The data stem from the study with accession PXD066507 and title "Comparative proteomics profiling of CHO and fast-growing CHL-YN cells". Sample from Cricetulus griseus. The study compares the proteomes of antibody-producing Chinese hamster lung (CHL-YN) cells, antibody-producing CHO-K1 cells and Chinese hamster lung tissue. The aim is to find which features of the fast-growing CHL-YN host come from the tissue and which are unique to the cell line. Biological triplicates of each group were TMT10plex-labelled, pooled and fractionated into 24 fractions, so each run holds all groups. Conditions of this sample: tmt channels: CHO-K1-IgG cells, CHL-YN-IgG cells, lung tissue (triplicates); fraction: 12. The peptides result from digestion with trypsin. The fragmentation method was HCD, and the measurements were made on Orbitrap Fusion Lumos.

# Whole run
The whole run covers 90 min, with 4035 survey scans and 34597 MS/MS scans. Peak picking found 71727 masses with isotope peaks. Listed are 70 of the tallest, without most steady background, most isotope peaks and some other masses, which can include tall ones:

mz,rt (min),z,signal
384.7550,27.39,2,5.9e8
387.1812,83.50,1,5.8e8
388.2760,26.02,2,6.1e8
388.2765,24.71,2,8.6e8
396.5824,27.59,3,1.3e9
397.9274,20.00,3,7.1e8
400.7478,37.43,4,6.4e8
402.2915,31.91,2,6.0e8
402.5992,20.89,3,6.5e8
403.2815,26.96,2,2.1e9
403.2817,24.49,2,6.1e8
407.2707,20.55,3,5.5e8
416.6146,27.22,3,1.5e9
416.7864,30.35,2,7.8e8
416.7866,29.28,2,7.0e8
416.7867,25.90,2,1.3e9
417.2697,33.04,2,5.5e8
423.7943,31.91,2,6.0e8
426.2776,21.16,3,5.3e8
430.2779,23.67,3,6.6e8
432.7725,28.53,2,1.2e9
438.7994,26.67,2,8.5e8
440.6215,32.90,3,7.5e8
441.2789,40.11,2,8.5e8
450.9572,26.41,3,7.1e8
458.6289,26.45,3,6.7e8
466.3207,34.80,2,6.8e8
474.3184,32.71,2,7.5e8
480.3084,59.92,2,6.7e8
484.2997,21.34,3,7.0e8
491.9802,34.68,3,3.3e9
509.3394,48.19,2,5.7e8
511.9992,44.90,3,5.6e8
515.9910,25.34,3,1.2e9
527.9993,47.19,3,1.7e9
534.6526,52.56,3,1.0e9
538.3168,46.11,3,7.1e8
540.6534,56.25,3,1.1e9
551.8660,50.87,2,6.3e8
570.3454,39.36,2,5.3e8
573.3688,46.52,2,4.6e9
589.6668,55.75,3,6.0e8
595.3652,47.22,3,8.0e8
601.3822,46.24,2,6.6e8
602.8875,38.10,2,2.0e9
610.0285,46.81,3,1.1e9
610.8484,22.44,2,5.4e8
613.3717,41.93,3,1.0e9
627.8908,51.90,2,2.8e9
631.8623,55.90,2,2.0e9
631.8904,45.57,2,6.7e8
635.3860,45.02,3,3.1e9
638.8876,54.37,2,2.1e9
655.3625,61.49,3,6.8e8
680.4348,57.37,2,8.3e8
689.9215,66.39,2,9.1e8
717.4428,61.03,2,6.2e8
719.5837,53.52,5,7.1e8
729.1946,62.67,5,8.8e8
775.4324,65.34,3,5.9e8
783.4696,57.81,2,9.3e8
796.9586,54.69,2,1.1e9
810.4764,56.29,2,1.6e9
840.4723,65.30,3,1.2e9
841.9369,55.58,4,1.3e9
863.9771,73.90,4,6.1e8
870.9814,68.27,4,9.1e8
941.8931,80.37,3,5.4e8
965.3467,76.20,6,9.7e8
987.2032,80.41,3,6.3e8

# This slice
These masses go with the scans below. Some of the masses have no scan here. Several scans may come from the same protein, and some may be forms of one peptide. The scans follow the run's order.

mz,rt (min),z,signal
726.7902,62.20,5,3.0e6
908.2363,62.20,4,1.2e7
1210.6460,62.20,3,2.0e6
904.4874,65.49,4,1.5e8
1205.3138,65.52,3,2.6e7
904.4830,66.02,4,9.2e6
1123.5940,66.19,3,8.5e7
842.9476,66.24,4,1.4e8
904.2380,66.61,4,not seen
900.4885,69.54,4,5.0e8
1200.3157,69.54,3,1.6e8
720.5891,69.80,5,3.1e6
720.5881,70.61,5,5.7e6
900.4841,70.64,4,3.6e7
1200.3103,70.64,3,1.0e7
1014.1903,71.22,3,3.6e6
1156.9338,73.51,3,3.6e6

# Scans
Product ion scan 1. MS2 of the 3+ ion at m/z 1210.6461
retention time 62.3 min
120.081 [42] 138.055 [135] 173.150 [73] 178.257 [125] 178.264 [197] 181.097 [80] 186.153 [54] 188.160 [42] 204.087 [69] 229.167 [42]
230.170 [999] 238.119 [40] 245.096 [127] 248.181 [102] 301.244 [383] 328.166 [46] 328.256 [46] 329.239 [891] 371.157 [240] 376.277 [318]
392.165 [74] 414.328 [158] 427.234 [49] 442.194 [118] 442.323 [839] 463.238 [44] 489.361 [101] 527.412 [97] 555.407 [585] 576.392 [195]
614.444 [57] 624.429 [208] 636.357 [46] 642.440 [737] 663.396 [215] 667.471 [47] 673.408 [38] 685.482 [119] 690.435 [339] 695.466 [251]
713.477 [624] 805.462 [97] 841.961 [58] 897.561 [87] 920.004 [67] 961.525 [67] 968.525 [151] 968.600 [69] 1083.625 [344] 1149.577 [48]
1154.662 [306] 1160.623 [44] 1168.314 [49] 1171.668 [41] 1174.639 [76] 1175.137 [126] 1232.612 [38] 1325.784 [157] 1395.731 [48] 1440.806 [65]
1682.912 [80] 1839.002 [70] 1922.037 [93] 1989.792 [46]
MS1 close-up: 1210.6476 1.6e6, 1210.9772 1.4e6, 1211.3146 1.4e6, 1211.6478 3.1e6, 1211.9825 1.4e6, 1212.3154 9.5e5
Matched peaks:
* 376.277 = y_1
* 489.361 = y_2
* 576.392 = y_3
* 690.435 = y_4
* 805.462 = y_5
* 968.525 = y_6
* 1325.784 = y_7
* 663.396 = y_7²⁺
* 1440.806 = y_8
* 1682.912 = y_10
* 841.961 = y_10²⁺
* 1839.002 = y_12
* 920.004 = y_12²⁺
* 329.239 = b_1
* 442.323 = b_2
* 555.407 = b_3
* 642.440 = b_4
* 713.477 = b_5
* 897.561 = b_7
* 968.600 = b_8
* 1083.625 = b_9
* 1154.662 = b_10
* 673.408 = y_4-NH3
* 1922.037 = y_13-CH4SO
* 624.429 = b_4-H2O
* 695.466 = b_5-H2O
* 301.244 = a_1
* 414.328 = a_2
* 527.412 = a_3
* 614.444 = a_4
* 685.482 = a_5
* 245.096 = int PM[Oxidation]
* 371.157 = int PSAD
* 392.165 = int PM[Oxidation]F
* 442.194 = int PSADA
* 636.357 = int DK[TMT6plex]Y
* 120.081 = immonium F
* 230.170 = intact tag
Proposed sequence: [TMT6plex]-VIISAPSADAPM[Oxidation]FVM[Oxidation]GVNQDK[TMT6plex]YDNSLK[TMT6plex] - firm

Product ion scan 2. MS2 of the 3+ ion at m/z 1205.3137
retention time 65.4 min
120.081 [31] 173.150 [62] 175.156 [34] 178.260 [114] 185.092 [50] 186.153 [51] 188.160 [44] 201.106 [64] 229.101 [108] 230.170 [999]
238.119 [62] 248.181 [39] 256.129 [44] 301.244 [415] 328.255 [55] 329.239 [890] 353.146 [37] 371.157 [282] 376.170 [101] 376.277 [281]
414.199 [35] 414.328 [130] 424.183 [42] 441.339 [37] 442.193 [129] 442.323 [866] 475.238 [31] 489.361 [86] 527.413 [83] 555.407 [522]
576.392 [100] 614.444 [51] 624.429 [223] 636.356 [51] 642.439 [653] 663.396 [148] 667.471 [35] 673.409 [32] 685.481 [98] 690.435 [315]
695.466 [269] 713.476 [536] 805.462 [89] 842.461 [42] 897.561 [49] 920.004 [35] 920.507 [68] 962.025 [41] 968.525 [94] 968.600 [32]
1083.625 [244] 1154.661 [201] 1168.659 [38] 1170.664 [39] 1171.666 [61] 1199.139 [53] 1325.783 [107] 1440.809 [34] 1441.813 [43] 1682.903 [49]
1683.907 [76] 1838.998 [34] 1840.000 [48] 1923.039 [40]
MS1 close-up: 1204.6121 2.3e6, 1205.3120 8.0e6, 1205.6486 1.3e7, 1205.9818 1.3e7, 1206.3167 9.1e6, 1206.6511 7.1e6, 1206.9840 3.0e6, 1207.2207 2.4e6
Against scan 1, this peptide measures about 16.00 Da lighter. Recurring here: scan 1's y_5, y_6, y_7, y_7²⁺, y_8, y_10, y_12 and y_12²⁺.
Matched peaks:
* 376.277 = y_1
* 489.361 = y_2
* 576.392 = y_3
* 690.435 = y_4
* 805.462 = y_5
* 968.525 = y_6
* 1325.783 = y_7
* 663.396 = y_7²⁺
* 1440.809 = y_8
* 1682.903 = y_10
* 1838.998 = y_12
* 920.004 = y_12²⁺
* 329.239 = b_1
* 442.323 = b_2
* 555.407 = b_3
* 642.439 = b_4
* 713.476 = b_5
* 897.561 = b_7
* 968.600 = b_8
* 1083.625 = b_9
* 1154.661 = b_10
* 673.409 = y_4-NH3
* 624.429 = b_4-H2O
* 695.466 = b_5-H2O
* 301.244 = a_1
* 414.328 = a_2
* 527.413 = a_3
* 614.444 = a_4
* 685.481 = a_5
* 185.092 = int PS
* 238.119 = int SAP-H2O
* 256.129 = int SAP
* 371.157 = int PSAD
* 442.193 = int PSADA
* 636.356 = int DK[TMT6plex]Y
* 120.081 = immonium F
* 230.170 = intact tag
* 920.507 = y_12²⁺+i
* 1441.813 = y_8+i
* 1683.907 = y_10+i
* 1840.000 = y_12+i
Proposed sequence: [TMT6plex]-VIISAPSADAPM[Oxidation]FVMGVNQDK[TMT6plex]YDNSLK[TMT6plex] - tentative; alternatively [TMT6plex]-VIISAPSADAPMFVM[Oxidation]GVNQDK[TMT6plex]YDNSLK[TMT6plex] - tentative
The site of the modification is ambiguous.

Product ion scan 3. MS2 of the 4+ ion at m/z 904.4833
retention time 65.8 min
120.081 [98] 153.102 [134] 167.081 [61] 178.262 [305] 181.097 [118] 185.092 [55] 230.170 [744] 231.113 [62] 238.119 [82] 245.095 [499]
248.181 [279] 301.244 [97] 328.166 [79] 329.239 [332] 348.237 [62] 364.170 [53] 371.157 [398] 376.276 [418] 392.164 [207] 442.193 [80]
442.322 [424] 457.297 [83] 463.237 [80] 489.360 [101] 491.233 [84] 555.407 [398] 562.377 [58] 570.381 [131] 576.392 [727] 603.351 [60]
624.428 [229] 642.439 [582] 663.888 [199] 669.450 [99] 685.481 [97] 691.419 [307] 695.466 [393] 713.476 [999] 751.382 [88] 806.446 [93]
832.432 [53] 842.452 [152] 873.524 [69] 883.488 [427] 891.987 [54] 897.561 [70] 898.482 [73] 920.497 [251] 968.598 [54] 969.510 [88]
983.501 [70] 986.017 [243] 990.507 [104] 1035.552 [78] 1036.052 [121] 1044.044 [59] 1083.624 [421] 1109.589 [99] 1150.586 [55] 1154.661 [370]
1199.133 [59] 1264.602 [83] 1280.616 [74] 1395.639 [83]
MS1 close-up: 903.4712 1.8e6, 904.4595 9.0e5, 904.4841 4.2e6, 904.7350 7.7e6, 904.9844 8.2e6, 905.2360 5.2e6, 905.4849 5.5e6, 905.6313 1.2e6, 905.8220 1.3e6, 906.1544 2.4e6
Against scan 1, this peptide measures about 15.01 Da lighter. The peaks in common include that scan's b_5, b_7, b_8, b_9, b_10, y_1, y_2 and y_3.
Matched peaks:
* 376.276 = y_1
* 489.360 = y_2
* 576.392 = y_3
* 691.419 = y_4
* 806.446 = y_5
* 969.510 = y_6
* 663.888 = y_7²⁺
* 842.452 = y_10²⁺
* 891.987 = y_11²⁺
* 920.497 = y_12²⁺
* 986.017 = y_13²⁺
* 1035.552 = y_14²⁺
* 329.239 = b_1
* 442.322 = b_2
* 555.407 = b_3
* 642.439 = b_4
* 713.476 = b_5
* 897.561 = b_7
* 968.598 = b_8
* 1083.624 = b_9
* 1154.661 = b_10
* 624.428 = b_4-H2O
* 695.466 = b_5-H2O
* 301.244 = a_1
* 685.481 = a_5
* 167.081 = int PS-H2O
* 185.092 = int PS
* 245.095 = int PM[Oxidation]
* 371.157 = int PSAD
* 392.164 = int PM[Oxidation]F
* 442.193 = int PSADA
* 491.233 = int PM[Oxidation]FV
* 751.382 = int DK[TMT6plex]YD
* 120.081 = immonium F
* 230.170 = intact tag
* 1036.052 = y_14²⁺+i
Proposed sequence: [TMT6plex]-VIISAPSADAPM[Oxidation]FVMGVNQDK[TMT6plex]YDN[Deamidated]SLK[TMT6plex] - good; alternatively [TMT6plex]-VIISAPSADAP[Oxidation]MFVMGVNQDK[TMT6plex]YDN[Deamidated]SLK[TMT6plex] - speculative
The site of the modification is ambiguous.

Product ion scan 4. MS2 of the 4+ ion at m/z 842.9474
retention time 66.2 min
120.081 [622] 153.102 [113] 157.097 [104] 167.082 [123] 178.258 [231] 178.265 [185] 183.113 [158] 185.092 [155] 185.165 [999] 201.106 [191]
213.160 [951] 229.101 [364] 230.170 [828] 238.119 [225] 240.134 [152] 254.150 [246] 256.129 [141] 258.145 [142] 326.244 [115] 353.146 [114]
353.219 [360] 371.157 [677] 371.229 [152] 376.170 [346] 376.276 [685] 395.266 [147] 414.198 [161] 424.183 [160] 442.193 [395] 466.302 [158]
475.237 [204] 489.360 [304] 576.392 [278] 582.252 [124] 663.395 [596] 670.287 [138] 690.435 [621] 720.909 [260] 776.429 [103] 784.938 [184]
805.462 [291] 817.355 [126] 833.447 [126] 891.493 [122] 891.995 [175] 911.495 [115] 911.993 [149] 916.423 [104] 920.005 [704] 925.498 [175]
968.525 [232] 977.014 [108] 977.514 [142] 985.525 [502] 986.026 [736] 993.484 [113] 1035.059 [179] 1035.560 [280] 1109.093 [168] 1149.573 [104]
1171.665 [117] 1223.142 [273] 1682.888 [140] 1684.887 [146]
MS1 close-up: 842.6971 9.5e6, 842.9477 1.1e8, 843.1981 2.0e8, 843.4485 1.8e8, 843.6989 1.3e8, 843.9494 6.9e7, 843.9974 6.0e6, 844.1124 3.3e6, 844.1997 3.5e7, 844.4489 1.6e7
Compared with scan 1, the neutral mass is about 261.16 Da lighter. The peaks in common include that scan's y_1, y_2, y_3, y_4, y_5, y_6, y_7²⁺ and y_12²⁺.
Matched peaks:
* 376.276 = y_1
* 489.360 = y_2
* 576.392 = y_3
* 690.435 = y_4
* 805.462 = y_5
* 968.525 = y_6
* 663.395 = y_7²⁺
* 720.909 = y_8²⁺
* 784.938 = y_9²⁺
* 891.493 = y_11²⁺
* 920.005 = y_12²⁺
* 985.525 = y_13²⁺
* 1035.059 = y_14²⁺
* 213.160 = b_2
* 326.244 = b_3
* 925.498 = b_10
* 776.429 = y_9-NH3²⁺
* 833.447 = y_10-NH3²⁺
* 911.495 = y_12-NH3²⁺
* 977.014 = y_13-NH3²⁺
* 395.266 = b_4-H2O
* 466.302 = b_5-H2O
* 185.165 = a_2
* 1684.887 = precursor²⁺
* 157.097 = int GV
* 167.082 = int PS-H2O
* 185.092 = int PS
* 201.106 = int PM-CO
* 229.101 = int PM
* 238.119 = int SAP-H2O
* 256.129 = int SAP
* 371.157 = int PSAD
* 376.170 = int PMF
* 442.193 = int PSADA
* 475.237 = int PMFV
* 120.081 = immonium F
* 230.170 = intact tag
* 891.995 = y_11²⁺+i
* 911.993 = y_12-NH3²⁺+i
* 977.514 = y_13-NH3²⁺+i
* 986.026 = y_13²⁺+i
* 1035.560 = y_14²⁺+i
Proposed sequence: VIISAPSADAPMFVMGVNQDK[TMT6plex]YDNSLK[TMT6plex] - firm

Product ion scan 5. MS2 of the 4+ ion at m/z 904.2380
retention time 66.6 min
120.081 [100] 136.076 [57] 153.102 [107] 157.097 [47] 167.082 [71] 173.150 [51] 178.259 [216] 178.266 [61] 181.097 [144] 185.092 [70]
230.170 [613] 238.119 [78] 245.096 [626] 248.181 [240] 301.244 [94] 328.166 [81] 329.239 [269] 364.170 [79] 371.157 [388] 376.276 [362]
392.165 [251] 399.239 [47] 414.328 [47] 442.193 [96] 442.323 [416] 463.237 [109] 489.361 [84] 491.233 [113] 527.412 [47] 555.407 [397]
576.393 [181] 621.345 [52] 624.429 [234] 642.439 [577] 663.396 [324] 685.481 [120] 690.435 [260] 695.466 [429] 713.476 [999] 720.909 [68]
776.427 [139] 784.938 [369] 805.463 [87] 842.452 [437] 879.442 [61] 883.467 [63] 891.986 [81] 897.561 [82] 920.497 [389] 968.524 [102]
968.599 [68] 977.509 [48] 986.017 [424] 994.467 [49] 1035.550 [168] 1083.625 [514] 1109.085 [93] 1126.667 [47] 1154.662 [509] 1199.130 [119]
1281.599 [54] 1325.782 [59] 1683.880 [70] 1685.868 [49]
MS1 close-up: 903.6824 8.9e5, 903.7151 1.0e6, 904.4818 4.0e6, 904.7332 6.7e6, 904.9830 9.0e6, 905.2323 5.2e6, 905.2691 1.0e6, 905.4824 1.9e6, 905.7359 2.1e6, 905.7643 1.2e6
Relative to scan 1, the neutral mass is about 15.99 Da lighter. The peaks in common include scan 1's y_1, y_2, y_3, y_4, y_5, y_6, y_7 and y_7²⁺.
Matched peaks:
* 376.276 = y_1
* 489.361 = y_2
* 576.393 = y_3
* 690.435 = y_4
* 805.463 = y_5
* 968.524 = y_6
* 1325.782 = y_7
* 663.396 = y_7²⁺
* 720.909 = y_8²⁺
* 784.938 = y_9²⁺
* 329.239 = b_1
* 442.323 = b_2
* 555.407 = b_3
* 642.439 = b_4
* 713.476 = b_5
* 897.561 = b_7
* 968.599 = b_8
* 1083.625 = b_9
* 1154.662 = b_10
* 776.427 = y_9-NH3²⁺
* 624.429 = b_4-H2O
* 695.466 = b_5-H2O
* 301.244 = a_1
* 414.328 = a_2
* 527.412 = a_3
* 685.481 = a_5
* 1126.667 = a_10
* 157.097 = int GV
* 167.082 = int PS-H2O
* 185.092 = int PS
* 371.157 = int PSAD
* 442.193 = int PSADA
* 120.081 = immonium F
* 136.076 = immonium Y
* 230.170 = intact tag
Proposed sequence: [TMT6plex]-VIISAPSADAPMFVM[Oxidation]GVNQDK[TMT6plex]YDNSLK[TMT6plex] - tentative; alternatively [TMT6plex]-VIISAPSADAPM[Oxidation]FVMGVNQDK[TMT6plex]YDNSLK[TMT6plex] - tentative
The site of the modification is ambiguous.

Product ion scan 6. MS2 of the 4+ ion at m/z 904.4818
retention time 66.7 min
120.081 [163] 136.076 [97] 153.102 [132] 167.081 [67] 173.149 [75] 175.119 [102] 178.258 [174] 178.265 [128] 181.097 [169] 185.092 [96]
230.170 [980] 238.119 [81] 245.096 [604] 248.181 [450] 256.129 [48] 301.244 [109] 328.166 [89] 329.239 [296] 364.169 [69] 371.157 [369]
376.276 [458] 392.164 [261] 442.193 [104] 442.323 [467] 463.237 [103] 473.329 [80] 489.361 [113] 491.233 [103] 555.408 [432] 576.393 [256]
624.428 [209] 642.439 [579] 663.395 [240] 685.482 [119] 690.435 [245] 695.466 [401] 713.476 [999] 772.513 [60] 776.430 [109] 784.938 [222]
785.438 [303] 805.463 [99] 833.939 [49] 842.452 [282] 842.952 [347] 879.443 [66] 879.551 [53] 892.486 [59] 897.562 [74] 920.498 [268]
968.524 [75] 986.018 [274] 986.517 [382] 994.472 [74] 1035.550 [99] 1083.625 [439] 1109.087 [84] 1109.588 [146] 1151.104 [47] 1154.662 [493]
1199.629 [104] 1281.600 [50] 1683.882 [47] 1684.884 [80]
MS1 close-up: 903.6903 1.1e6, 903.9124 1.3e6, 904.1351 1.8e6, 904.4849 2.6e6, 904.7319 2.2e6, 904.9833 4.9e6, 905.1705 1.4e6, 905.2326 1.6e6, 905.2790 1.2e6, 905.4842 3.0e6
The same precursor as scan 3. A modification may sit on another residue here, which would move the fragments between the two sites. Shared peaks include that scan's b_10, y_1, y_2, y_3, y_10²⁺, y_12²⁺, y_13²⁺ and y_14²⁺.
Matched peaks:
* 376.276 = y_1
* 489.361 = y_2
* 576.393 = y_3
* 690.435 = y_4
* 805.463 = y_5
* 968.524 = y_6
* 663.395 = y_7²⁺
* 784.938 = y_9²⁺
* 1683.882 = y_10
* 842.452 = y_10²⁺
* 920.498 = y_12²⁺
* 986.018 = y_13²⁺
* 1035.550 = y_14²⁺
* 1109.087 = y_15²⁺
* 329.239 = b_1
* 442.323 = b_2
* 555.408 = b_3
* 642.439 = b_4
* 713.476 = b_5
* 897.562 = b_7
* 1083.625 = b_9
* 1154.662 = b_10
* 776.430 = y_9-NH3²⁺
* 833.939 = y_10-NH3²⁺
* 624.428 = b_4-H2O
* 695.466 = b_5-H2O
* 879.551 = b_7-H2O
* 301.244 = a_1
* 685.482 = a_5
* 167.081 = int PS-H2O
* 185.092 = int PS
* 238.119 = int SAP-H2O
* 245.096 = int PM[Oxidation]
* 256.129 = int SAP
* 371.157 = int PSAD
* 392.164 = int PM[Oxidation]F
* 442.193 = int PSADA
* 491.233 = int PM[Oxidation]FV
* 120.081 = immonium F
* 136.076 = immonium Y
* 230.170 = intact tag
* 785.438 = y_9²⁺+i
* 842.952 = y_10²⁺+i
* 986.517 = y_13²⁺+i
* 1109.588 = y_15²⁺+i
* 1684.884 = y_10+i
Proposed sequence: [TMT6plex]-VIISAPSADAPM[Oxidation]FVMGVN[Deamidated]QDK[TMT6plex]YDNSLK[TMT6plex] - firm

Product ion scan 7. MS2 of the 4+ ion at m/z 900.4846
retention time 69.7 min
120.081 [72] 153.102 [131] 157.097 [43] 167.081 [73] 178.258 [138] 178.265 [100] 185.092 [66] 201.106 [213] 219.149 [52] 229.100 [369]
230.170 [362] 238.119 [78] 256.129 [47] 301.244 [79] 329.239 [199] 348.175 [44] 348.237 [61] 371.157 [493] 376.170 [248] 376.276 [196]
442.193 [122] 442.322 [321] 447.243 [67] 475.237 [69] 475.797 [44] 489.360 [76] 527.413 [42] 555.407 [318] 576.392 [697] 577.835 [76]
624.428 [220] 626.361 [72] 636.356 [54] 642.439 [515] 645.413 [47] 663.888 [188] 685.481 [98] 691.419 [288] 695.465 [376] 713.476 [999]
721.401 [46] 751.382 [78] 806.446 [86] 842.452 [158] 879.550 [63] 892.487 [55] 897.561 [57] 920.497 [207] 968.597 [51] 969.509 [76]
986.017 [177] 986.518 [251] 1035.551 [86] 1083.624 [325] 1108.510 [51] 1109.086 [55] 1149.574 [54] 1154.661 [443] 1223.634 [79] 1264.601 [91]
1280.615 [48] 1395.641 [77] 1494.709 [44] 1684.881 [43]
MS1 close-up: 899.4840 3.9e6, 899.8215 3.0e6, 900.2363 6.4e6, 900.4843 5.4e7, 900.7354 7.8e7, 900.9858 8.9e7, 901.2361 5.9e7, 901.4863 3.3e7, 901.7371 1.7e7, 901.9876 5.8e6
Against scan 6, the neutral mass is about 15.99 Da lighter. The peaks in common include scan 6's y_1, y_2, y_3, y_10²⁺, y_12²⁺, y_13²⁺, y_14²⁺ and y_15²⁺.
Matched peaks:
* 376.276 = y_1
* 489.360 = y_2
* 576.392 = y_3
* 691.419 = y_4
* 806.446 = y_5
* 969.509 = y_6
* 663.888 = y_7²⁺
* 721.401 = y_8²⁺
* 842.452 = y_10²⁺
* 920.497 = y_12²⁺
* 986.017 = y_13²⁺
* 1035.551 = y_14²⁺
* 1109.086 = y_15²⁺
* 329.239 = b_1
* 442.322 = b_2
* 555.407 = b_3
* 642.439 = b_4
* 713.476 = b_5
* 897.561 = b_7
* 968.597 = b_8
* 1083.624 = b_9
* 1154.661 = b_10
* 624.428 = b_4-H2O
* 695.465 = b_5-H2O
* 879.550 = b_7-H2O
* 301.244 = a_1
* 527.413 = a_3
* 685.481 = a_5
* 157.097 = int GV
* 167.081 = int PS-H2O
* 185.092 = int PS
* 201.106 = int PM-CO
* 229.100 = int PM
* 238.119 = int SAP-H2O
* 256.129 = int SAP
* 371.157 = int PSAD
* 376.170 = int PMF
* 442.193 = int PSADA
* 475.237 = int PMFV
* 636.356 = int DK[TMT6plex]Y
* 751.382 = int DK[TMT6plex]YD
* 120.081 = immonium F
* 230.170 = intact tag
* 986.518 = y_13²⁺+i
Proposed sequence: [TMT6plex]-VIISAPSADAPMFVMGVNQDK[TMT6plex]YDN[Deamidated]SLK[TMT6plex] - firm

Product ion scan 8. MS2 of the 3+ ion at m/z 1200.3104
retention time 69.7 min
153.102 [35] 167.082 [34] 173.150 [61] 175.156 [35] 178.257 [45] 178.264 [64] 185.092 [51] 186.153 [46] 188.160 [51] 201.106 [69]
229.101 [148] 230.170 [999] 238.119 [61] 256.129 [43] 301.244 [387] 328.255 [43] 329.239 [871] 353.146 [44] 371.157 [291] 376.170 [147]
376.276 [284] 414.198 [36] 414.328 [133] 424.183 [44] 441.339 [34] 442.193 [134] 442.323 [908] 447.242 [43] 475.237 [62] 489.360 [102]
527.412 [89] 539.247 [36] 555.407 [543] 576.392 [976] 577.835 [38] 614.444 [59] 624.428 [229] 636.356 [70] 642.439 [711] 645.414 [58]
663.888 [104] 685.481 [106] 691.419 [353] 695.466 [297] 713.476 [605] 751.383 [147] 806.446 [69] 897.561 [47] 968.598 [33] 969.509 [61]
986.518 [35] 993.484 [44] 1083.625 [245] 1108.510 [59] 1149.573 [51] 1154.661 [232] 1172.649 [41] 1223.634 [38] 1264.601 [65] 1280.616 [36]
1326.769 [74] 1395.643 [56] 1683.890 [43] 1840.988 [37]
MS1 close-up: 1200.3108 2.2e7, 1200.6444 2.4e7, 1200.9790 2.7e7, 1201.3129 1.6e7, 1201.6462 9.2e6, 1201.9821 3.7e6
The same neutral mass as scan 7, in a different charge state and at about the same time. Shared peaks include scan 7's b_10, y_1, y_2, y_3, y_4, y_5, y_6 and y_7²⁺.
Matched peaks:
* 376.276 = y_1
* 489.360 = y_2
* 576.392 = y_3
* 691.419 = y_4
* 806.446 = y_5
* 969.509 = y_6
* 1326.769 = y_7
* 663.888 = y_7²⁺
* 1683.890 = y_10
* 329.239 = b_1
* 442.323 = b_2
* 555.407 = b_3
* 642.439 = b_4
* 713.476 = b_5
* 897.561 = b_7
* 968.598 = b_8
* 1083.625 = b_9
* 1154.661 = b_10
* 624.428 = b_4-H2O
* 695.466 = b_5-H2O
* 301.244 = a_1
* 414.328 = a_2
* 527.412 = a_3
* 614.444 = a_4
* 685.481 = a_5
* 167.082 = int PS-H2O
* 185.092 = int PS
* 201.106 = int PM-CO
* 229.101 = int PM
* 238.119 = int SAP-H2O
* 256.129 = int SAP
* 371.157 = int PSAD
* 376.170 = int PMF
* 442.193 = int PSADA
* 475.237 = int PMFV
* 539.247 = int PSADAP
* 636.356 = int DK[TMT6plex]Y
* 751.383 = int DK[TMT6plex]YD
* 230.170 = intact tag
Proposed sequence: [TMT6plex]-VIISAPSADAPMFVMGVNQDK[TMT6plex]YDN[Deamidated]SLK[TMT6plex] - firm

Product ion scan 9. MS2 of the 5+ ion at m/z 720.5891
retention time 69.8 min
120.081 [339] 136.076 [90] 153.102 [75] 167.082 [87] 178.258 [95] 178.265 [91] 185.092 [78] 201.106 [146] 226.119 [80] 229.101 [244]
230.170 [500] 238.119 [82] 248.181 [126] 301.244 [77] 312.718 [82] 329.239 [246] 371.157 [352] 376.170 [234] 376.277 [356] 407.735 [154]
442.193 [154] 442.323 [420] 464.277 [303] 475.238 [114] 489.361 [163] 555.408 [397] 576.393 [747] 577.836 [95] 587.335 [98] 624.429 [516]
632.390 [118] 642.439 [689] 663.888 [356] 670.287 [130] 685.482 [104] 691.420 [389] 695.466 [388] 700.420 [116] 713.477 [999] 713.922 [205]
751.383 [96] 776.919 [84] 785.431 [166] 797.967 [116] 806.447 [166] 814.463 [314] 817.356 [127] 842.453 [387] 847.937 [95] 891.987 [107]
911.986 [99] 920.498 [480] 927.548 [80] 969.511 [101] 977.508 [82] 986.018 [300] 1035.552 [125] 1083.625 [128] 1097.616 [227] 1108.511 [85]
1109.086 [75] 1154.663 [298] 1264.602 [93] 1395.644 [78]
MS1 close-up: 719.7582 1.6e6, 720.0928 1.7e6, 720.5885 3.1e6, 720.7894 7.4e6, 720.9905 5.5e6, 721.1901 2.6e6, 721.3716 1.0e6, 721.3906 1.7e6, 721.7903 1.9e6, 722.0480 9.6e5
Same neutral mass as scan 7, in a different charge state and at about the same time. Recurring here: scan 7's y_5, y_6, y_7²⁺, y_10²⁺, y_12²⁺, y_13²⁺, y_14²⁺ and y_15²⁺.
Matched peaks:
* 376.277 = y_1
* 489.361 = y_2
* 576.393 = y_3
* 691.420 = y_4
* 806.447 = y_5
* 969.511 = y_6
* 663.888 = y_7²⁺
* 785.431 = y_9²⁺
* 842.453 = y_10²⁺
* 891.987 = y_11²⁺
* 920.498 = y_12²⁺
* 986.018 = y_13²⁺
* 1035.552 = y_14²⁺
* 1109.086 = y_15²⁺
* 329.239 = b_1
* 442.323 = b_2
* 555.408 = b_3
* 642.439 = b_4
* 713.477 = b_5
* 1083.625 = b_9
* 1154.663 = b_10
* 776.919 = y_9-NH3²⁺
* 911.986 = y_12-NH3²⁺
* 977.508 = y_13-NH3²⁺
* 624.429 = b_4-H2O
* 695.466 = b_5-H2O
* 301.244 = a_1
* 685.482 = a_5
* 167.082 = int PS-H2O
* 185.092 = int PS
* 201.106 = int PM-CO
* 229.101 = int PM
* 371.157 = int PSAD
* 376.170 = int PMF
* 442.193 = int PSADA
* 475.238 = int PMFV
* 751.383 = int DK[TMT6plex]YD
* 120.081 = immonium F
* 136.076 = immonium Y
* 230.170 = intact tag
Proposed sequence: [TMT6plex]-VIISAPSADAPMFVMGVNQDK[TMT6plex]YDN[Deamidated]SLK[TMT6plex] - firm

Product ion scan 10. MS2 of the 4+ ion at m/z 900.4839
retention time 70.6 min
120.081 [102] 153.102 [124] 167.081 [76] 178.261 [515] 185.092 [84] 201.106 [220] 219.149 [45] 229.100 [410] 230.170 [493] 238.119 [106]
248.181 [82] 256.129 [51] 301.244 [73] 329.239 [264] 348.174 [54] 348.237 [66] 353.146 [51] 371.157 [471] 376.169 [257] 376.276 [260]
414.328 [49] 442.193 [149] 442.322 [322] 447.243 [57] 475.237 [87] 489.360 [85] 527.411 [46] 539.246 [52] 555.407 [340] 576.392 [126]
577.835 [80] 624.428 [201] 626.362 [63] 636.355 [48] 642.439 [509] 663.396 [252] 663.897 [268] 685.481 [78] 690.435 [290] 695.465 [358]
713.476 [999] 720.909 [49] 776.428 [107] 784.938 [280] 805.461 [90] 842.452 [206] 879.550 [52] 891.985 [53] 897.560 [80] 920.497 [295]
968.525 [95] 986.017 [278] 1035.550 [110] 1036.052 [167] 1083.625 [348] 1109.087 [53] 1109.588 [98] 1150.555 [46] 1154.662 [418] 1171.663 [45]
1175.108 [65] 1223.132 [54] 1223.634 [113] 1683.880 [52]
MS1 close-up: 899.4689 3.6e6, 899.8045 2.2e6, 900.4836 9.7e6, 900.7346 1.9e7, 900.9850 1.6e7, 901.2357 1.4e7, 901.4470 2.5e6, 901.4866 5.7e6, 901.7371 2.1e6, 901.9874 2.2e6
The same neutral mass as scan 9, at another charge. A modification may sit on another residue here, which would move the fragments between the two sites. Recurring here: that scan's y_2, y_3, y_10²⁺, y_11²⁺, y_12²⁺, y_13²⁺, y_14²⁺ and y_15²⁺.
Matched peaks:
* 376.276 = y_1
* 489.360 = y_2
* 576.392 = y_3
* 690.435 = y_4
* 805.461 = y_5
* 968.525 = y_6
* 663.396 = y_7²⁺
* 720.909 = y_8²⁺
* 784.938 = y_9²⁺
* 842.452 = y_10²⁺
* 891.985 = y_11²⁺
* 920.497 = y_12²⁺
* 986.017 = y_13²⁺
* 1035.550 = y_14²⁺
* 1109.087 = y_15²⁺
* 1223.132 = y_17²⁺
* 329.239 = b_1
* 442.322 = b_2
* 555.407 = b_3
* 642.439 = b_4
* 713.476 = b_5
* 897.560 = b_7
* 1083.625 = b_9
* 1154.662 = b_10
* 776.428 = y_9-NH3²⁺
* 624.428 = b_4-H2O
* 695.465 = b_5-H2O
* 879.550 = b_7-H2O
* 301.244 = a_1
* 414.328 = a_2
* 527.411 = a_3
* 685.481 = a_5
* 167.081 = int PS-H2O
* 185.092 = int PS
* 201.106 = int PM-CO
* 229.100 = int PM
* 238.119 = int SAP-H2O
* 256.129 = int SAP
* 371.157 = int PSAD
* 376.169 = int PMF
* 442.193 = int PSADA
* 475.237 = int PMFV
* 539.246 = int PSADAP
* 636.355 = int DK[TMT6plex]Y
* 120.081 = immonium F
* 230.170 = intact tag
* 663.897 = y_7²⁺+i
* 1036.052 = y_14²⁺+i
* 1109.588 = y_15²⁺+i
* 1223.634 = y_17²⁺+i
Proposed sequence: [TMT6plex]-VIISAPSADAPMFVMGVN[Deamidated]QDK[TMT6plex]YDNSLK[TMT6plex] - firm

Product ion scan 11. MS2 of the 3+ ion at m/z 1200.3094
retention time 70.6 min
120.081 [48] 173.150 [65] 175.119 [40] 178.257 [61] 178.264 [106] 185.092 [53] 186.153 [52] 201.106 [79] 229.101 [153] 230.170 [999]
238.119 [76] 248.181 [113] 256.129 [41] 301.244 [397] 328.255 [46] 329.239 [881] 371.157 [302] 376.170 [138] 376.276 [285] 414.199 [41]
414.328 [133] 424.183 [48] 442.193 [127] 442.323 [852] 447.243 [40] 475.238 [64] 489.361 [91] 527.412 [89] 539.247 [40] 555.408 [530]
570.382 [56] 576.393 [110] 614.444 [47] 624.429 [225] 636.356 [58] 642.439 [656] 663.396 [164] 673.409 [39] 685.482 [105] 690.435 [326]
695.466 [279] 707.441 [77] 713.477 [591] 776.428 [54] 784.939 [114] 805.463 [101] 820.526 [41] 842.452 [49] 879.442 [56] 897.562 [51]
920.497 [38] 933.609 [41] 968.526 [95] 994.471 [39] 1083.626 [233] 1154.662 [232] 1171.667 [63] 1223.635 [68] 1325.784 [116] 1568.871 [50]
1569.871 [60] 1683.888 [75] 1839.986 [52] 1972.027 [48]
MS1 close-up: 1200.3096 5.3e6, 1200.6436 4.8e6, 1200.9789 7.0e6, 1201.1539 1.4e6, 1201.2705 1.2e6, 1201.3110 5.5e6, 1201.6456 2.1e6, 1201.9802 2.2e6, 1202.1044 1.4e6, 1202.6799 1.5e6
The same neutral mass as scan 10, in a different charge state and at about the same time. Shared peaks include scan 10's y_3, y_4, y_5, y_6, y_7²⁺, y_9²⁺, y_10²⁺ and y_12²⁺.
Matched peaks:
* 376.276 = y_1
* 489.361 = y_2
* 576.393 = y_3
* 690.435 = y_4
* 805.463 = y_5
* 968.526 = y_6
* 1325.784 = y_7
* 663.396 = y_7²⁺
* 1568.871 = y_9
* 784.939 = y_9²⁺
* 1683.888 = y_10
* 842.452 = y_10²⁺
* 1839.986 = y_12
* 920.497 = y_12²⁺
* 329.239 = b_1
* 442.323 = b_2
* 555.408 = b_3
* 642.439 = b_4
* 713.477 = b_5
* 897.562 = b_7
* 1083.626 = b_9
* 1154.662 = b_10
* 673.409 = y_4-NH3
* 776.428 = y_9-NH3²⁺
* 624.429 = b_4-H2O
* 695.466 = b_5-H2O
* 301.244 = a_1
* 414.328 = a_2
* 527.412 = a_3
* 614.444 = a_4
* 685.482 = a_5
* 185.092 = int PS
* 201.106 = int PM-CO
* 229.101 = int PM
* 238.119 = int SAP-H2O
* 256.129 = int SAP
* 371.157 = int PSAD
* 376.170 = int PMF
* 442.193 = int PSADA
* 475.238 = int PMFV
* 539.247 = int PSADAP
* 636.356 = int DK[TMT6plex]Y
* 120.081 = immonium F
* 230.170 = intact tag
* 1569.871 = y_9+i
Proposed sequence: [TMT6plex]-VIISAPSADAPMFVMGVN[Deamidated]QDK[TMT6plex]YDNSLK[TMT6plex] - firm

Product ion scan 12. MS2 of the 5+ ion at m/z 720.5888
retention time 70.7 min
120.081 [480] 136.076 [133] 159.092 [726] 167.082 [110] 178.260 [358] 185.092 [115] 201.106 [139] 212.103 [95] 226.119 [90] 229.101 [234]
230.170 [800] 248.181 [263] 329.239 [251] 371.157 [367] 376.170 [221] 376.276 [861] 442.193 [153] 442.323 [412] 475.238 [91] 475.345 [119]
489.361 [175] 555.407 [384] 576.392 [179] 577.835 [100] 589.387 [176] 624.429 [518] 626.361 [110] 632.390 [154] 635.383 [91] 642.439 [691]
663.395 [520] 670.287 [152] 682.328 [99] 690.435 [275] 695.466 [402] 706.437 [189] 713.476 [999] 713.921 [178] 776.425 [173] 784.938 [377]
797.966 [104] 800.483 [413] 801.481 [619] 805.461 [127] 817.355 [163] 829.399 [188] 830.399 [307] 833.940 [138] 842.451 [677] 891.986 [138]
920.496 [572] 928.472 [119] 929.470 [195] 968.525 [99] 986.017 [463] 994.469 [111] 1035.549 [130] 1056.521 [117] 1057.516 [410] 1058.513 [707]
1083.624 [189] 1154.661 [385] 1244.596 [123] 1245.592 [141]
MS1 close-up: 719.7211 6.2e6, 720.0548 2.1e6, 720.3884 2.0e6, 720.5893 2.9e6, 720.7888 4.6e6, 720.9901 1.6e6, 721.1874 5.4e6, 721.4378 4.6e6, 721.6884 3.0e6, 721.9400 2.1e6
Same neutral mass as scan 10, at another charge and at about the same time. Shared peaks include scan 10's y_6, y_7²⁺, y_9²⁺, y_10²⁺, y_11²⁺, y_12²⁺, y_13²⁺ and y_14²⁺.
Matched peaks:
* 376.276 = y_1
* 489.361 = y_2
* 576.392 = y_3
* 690.435 = y_4
* 805.461 = y_5
* 968.525 = y_6
* 663.395 = y_7²⁺
* 784.938 = y_9²⁺
* 842.451 = y_10²⁺
* 891.986 = y_11²⁺
* 920.496 = y_12²⁺
* 986.017 = y_13²⁺
* 1035.549 = y_14²⁺
* 329.239 = b_1
* 442.323 = b_2
* 555.407 = b_3
* 642.439 = b_4
* 713.476 = b_5
* 1083.624 = b_9
* 1154.661 = b_10
* 776.425 = y_9-NH3²⁺
* 833.940 = y_10-NH3²⁺
* 624.429 = b_4-H2O
* 695.466 = b_5-H2O
* 167.082 = int PS-H2O
* 185.092 = int PS
* 201.106 = int PM-CO
* 229.101 = int PM
* 371.157 = int PSAD
* 376.170 = int PMF
* 442.193 = int PSADA
* 475.238 = int PMFV
* 120.081 = immonium F
* 136.076 = immonium Y
* 230.170 = intact tag
Proposed sequence: [TMT6plex]-VIISAPSADAPMFVMGVN[Deamidated]QDK[TMT6plex]YDNSLK[TMT6plex] - firm

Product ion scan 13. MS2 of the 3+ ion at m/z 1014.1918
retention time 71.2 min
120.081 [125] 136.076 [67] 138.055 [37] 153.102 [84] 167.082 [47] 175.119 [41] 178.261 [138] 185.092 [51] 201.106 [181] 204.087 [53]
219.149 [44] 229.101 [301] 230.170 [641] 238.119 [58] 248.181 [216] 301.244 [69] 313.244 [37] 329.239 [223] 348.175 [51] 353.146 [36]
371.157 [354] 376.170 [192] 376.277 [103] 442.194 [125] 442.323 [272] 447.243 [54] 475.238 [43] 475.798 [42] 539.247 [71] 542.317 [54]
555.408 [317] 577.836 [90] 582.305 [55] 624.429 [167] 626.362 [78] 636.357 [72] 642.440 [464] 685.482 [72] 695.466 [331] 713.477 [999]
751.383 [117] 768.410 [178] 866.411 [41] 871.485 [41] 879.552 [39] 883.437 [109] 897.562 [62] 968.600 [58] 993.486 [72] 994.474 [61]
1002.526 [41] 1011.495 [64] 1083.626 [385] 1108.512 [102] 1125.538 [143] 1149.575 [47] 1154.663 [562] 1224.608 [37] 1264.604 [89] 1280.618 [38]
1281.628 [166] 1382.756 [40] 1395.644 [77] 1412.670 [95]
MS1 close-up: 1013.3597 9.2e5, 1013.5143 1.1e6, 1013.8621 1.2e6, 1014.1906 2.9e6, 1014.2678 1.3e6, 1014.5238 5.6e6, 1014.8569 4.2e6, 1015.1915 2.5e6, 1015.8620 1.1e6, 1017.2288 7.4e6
Compared with scan 11, this peptide measures about 558.35 Da lighter. Recurring here: scan 11's b_1, b_2, b_3, b_4, b_5, b_7, b_9 and b_10. Moved by the same mass: scan 11's y_10 to 1125.538 (y_7 here), y_12 to 1281.628 (y_9 here).
Matched peaks:
* 768.410 = y_4
* 883.437 = y_5
* 1011.495 = y_6
* 1125.538 = y_7
* 1224.608 = y_8
* 1281.628 = y_9
* 1412.670 = y_10
* 329.239 = b_1
* 442.323 = b_2
* 555.408 = b_3
* 642.440 = b_4
* 713.477 = b_5
* 897.562 = b_7
* 968.600 = b_8
* 1083.626 = b_9
* 1154.663 = b_10
* 1382.756 = b_12
* 751.383 = y_4-NH3
* 866.411 = y_5-NH3
* 993.486 = y_6-H2O
* 994.474 = y_6-NH3
* 1108.512 = y_7-NH3
* 1264.604 = y_9-NH3
* 1395.644 = y_10-NH3
* 624.429 = b_4-H2O
* 695.466 = b_5-H2O
* 879.552 = b_7-H2O
* 301.244 = a_1
* 685.482 = a_5
* 167.082 = int PS-H2O
* 185.092 = int PS
* 201.106 = int PM-CO
* 229.101 = int PM
* 371.157 = int PSAD
* 376.170 = int PMF
* 442.194 = int PSADA
* 475.238 = int PMFV
* 539.247 = int PSADAP
* 636.357 = int DK[TMT6plex]Y
* 120.081 = immonium F
* 136.076 = immonium Y
* 230.170 = intact tag
Proposed sequence: [TMT6plex]-VIISAPSADAPMFVMGVNQDK[TMT6plex]YDN - firm

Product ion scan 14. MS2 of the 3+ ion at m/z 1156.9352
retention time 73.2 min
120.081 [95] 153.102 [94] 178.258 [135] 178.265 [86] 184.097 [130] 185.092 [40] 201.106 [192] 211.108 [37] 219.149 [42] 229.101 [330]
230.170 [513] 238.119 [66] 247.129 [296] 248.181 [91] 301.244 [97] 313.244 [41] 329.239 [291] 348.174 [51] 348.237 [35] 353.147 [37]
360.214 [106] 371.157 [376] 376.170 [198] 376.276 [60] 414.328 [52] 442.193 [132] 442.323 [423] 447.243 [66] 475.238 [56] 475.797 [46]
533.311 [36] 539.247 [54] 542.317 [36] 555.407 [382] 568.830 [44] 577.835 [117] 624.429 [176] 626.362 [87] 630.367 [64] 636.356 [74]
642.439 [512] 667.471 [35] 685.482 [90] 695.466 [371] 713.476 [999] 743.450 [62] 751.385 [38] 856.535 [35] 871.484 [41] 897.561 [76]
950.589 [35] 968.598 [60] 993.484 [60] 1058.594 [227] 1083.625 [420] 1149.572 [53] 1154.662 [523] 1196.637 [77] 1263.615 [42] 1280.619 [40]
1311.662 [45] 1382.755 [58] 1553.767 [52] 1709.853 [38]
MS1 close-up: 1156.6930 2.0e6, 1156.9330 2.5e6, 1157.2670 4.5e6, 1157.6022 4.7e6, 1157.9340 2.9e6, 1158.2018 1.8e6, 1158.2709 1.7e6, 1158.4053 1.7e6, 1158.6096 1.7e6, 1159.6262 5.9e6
Compared with scan 11, this peptide measures about 130.12 Da lighter. Recurring here: scan 11's b_2, b_3, b_4, b_5, b_7, b_9, b_10 and y_1. Moved by the same mass: scan 11's y_10 to 1553.767, y_12 to 1709.853.
Matched peaks:
* 376.276 = y_1
* 1196.637 = y_7
* 1311.662 = y_8
* 1553.767 = y_10
* 1709.853 = y_12
* 329.239 = b_1
* 442.323 = b_2
* 555.407 = b_3
* 642.439 = b_4
* 713.476 = b_5
* 897.561 = b_7
* 968.598 = b_8
* 1083.625 = b_9
* 1154.662 = b_10
* 1382.755 = b_12
* 624.429 = b_4-H2O
* 695.466 = b_5-H2O
* 950.589 = b_8-H2O
* 301.244 = a_1
* 414.328 = a_2
* 685.482 = a_5
* 185.092 = int PS
* 201.106 = int PM-CO
* 229.101 = int PM
* 371.157 = int PSAD
* 376.170 = int PMF
* 442.193 = int PSADA
* 475.238 = int PMFV
* 539.247 = int PSADAP
* 120.081 = immonium F
* 230.170 = intact tag
Proposed sequence: [TMT6plex]-VIISAPSADAPMFVMGVNQDK[Succinyl]YDNSLK[TMT6plex] - tentative

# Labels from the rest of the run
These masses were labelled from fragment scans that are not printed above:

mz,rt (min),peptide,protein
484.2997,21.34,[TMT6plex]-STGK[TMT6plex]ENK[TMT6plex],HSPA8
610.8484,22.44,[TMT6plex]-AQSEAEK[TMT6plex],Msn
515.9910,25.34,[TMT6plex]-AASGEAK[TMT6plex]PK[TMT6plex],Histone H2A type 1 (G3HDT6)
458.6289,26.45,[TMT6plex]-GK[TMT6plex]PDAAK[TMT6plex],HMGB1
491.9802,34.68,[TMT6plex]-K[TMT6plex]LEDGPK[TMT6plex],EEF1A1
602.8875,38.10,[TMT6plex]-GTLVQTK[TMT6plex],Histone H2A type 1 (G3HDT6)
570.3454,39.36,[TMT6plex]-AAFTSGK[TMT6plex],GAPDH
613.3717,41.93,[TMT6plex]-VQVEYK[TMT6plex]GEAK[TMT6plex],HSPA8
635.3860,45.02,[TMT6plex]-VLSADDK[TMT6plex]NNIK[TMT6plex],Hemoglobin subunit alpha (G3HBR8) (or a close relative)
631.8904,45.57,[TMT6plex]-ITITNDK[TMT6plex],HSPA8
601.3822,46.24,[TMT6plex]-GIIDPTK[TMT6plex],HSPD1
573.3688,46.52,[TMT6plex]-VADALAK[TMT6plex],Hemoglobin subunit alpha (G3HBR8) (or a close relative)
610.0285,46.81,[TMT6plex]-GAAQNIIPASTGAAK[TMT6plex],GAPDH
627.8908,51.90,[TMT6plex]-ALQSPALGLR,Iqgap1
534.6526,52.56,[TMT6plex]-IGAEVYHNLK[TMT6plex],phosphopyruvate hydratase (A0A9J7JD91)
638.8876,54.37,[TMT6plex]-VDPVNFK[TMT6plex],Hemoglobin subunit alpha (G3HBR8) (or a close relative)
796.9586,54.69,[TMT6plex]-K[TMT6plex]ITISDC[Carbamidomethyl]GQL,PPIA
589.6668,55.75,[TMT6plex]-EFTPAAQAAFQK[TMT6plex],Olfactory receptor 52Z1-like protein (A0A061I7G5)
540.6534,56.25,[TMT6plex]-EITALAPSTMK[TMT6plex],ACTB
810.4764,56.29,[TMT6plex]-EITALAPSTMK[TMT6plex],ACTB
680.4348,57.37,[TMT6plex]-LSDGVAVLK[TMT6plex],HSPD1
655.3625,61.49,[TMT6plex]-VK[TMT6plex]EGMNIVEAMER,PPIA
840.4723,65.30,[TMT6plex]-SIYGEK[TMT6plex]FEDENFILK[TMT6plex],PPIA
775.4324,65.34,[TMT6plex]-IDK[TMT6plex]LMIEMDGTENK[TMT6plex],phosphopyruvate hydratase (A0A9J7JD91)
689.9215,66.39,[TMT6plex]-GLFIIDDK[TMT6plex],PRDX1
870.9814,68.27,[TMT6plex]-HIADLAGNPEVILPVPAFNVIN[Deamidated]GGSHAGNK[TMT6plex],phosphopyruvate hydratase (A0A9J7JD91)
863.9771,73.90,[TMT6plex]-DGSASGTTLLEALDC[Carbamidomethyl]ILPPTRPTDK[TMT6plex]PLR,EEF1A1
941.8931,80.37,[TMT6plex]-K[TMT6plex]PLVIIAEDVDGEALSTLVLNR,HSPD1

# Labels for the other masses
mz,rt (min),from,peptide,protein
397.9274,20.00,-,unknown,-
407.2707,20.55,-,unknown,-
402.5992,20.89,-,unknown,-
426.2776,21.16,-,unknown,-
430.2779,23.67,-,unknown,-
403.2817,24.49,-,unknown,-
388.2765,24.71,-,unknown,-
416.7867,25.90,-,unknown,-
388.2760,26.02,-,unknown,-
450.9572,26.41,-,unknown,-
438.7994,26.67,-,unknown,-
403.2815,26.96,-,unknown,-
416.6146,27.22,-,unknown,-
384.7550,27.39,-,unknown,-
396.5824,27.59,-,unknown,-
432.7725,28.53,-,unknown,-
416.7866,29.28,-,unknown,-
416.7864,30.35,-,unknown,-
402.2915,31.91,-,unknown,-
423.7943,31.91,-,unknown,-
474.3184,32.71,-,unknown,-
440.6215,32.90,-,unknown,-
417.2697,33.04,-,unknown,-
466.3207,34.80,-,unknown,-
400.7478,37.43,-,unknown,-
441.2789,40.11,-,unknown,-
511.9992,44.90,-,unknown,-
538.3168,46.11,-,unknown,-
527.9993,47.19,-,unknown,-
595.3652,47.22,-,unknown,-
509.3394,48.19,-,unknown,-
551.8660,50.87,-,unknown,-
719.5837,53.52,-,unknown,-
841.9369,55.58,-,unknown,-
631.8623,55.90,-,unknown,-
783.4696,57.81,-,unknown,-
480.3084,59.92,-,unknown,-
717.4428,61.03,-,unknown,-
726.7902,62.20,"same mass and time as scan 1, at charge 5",[TMT6plex]-VIISAPSADAPM[Oxidation]FVM[Oxidation]GVNQDK[TMT6plex]YDNSLK[TMT6plex],GAPDH
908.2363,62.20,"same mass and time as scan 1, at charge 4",[TMT6plex]-VIISAPSADAPM[Oxidation]FVM[Oxidation]GVNQDK[TMT6plex]YDNSLK[TMT6plex],GAPDH
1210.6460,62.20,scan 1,[TMT6plex]-VIISAPSADAPM[Oxidation]FVM[Oxidation]GVNQDK[TMT6plex]YDNSLK[TMT6plex],GAPDH
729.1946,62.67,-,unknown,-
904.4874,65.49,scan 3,[TMT6plex]-VIISAPSADAPM[Oxidation]FVMGVNQDK[TMT6plex]YDN[Deamidated]SLK[TMT6plex] (site uncertain),GAPDH
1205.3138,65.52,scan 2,[TMT6plex]-VIISAPSADAPM[Oxidation]FVMGVNQDK[TMT6plex]YDNSLK[TMT6plex] (site uncertain),GAPDH
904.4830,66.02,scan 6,[TMT6plex]-VIISAPSADAPM[Oxidation]FVMGVN[Deamidated]QDK[TMT6plex]YDNSLK[TMT6plex],GAPDH
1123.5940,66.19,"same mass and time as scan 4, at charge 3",VIISAPSADAPMFVMGVNQDK[TMT6plex]YDNSLK[TMT6plex],GAPDH
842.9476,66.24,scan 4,VIISAPSADAPMFVMGVNQDK[TMT6plex]YDNSLK[TMT6plex],GAPDH
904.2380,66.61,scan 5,[TMT6plex]-VIISAPSADAPMFVM[Oxidation]GVNQDK[TMT6plex]YDNSLK[TMT6plex] (site uncertain),GAPDH
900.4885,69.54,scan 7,[TMT6plex]-VIISAPSADAPMFVMGVNQDK[TMT6plex]YDN[Deamidated]SLK[TMT6plex],GAPDH
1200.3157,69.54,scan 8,[TMT6plex]-VIISAPSADAPMFVMGVNQDK[TMT6plex]YDN[Deamidated]SLK[TMT6plex],GAPDH
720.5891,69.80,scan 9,[TMT6plex]-VIISAPSADAPMFVMGVNQDK[TMT6plex]YDN[Deamidated]SLK[TMT6plex],GAPDH
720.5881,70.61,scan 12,[TMT6plex]-VIISAPSADAPMFVMGVN[Deamidated]QDK[TMT6plex]YDNSLK[TMT6plex],GAPDH
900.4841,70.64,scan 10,[TMT6plex]-VIISAPSADAPMFVMGVN[Deamidated]QDK[TMT6plex]YDNSLK[TMT6plex],GAPDH
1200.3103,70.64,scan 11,[TMT6plex]-VIISAPSADAPMFVMGVN[Deamidated]QDK[TMT6plex]YDNSLK[TMT6plex],GAPDH
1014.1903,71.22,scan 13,[TMT6plex]-VIISAPSADAPMFVMGVNQDK[TMT6plex]YDN,GAPDH
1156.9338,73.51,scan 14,[TMT6plex]-VIISAPSADAPMFVMGVNQDK[Succinyl]YDNSLK[TMT6plex] (uncertain),"GAPDH, if the peptide is right"
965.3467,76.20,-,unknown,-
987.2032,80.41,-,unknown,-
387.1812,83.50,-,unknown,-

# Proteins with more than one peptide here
- Scans 1, 2, 3, 4, 5, 6, 7, 8, 9, 10, 11, 12 and 13: 2 peptides of Glyceraldehyde-3-phosphate dehydrogenase (GAPDH, P17244). These scans cover residues 117-143 of its 333 residues. Scan 14 may belong here too.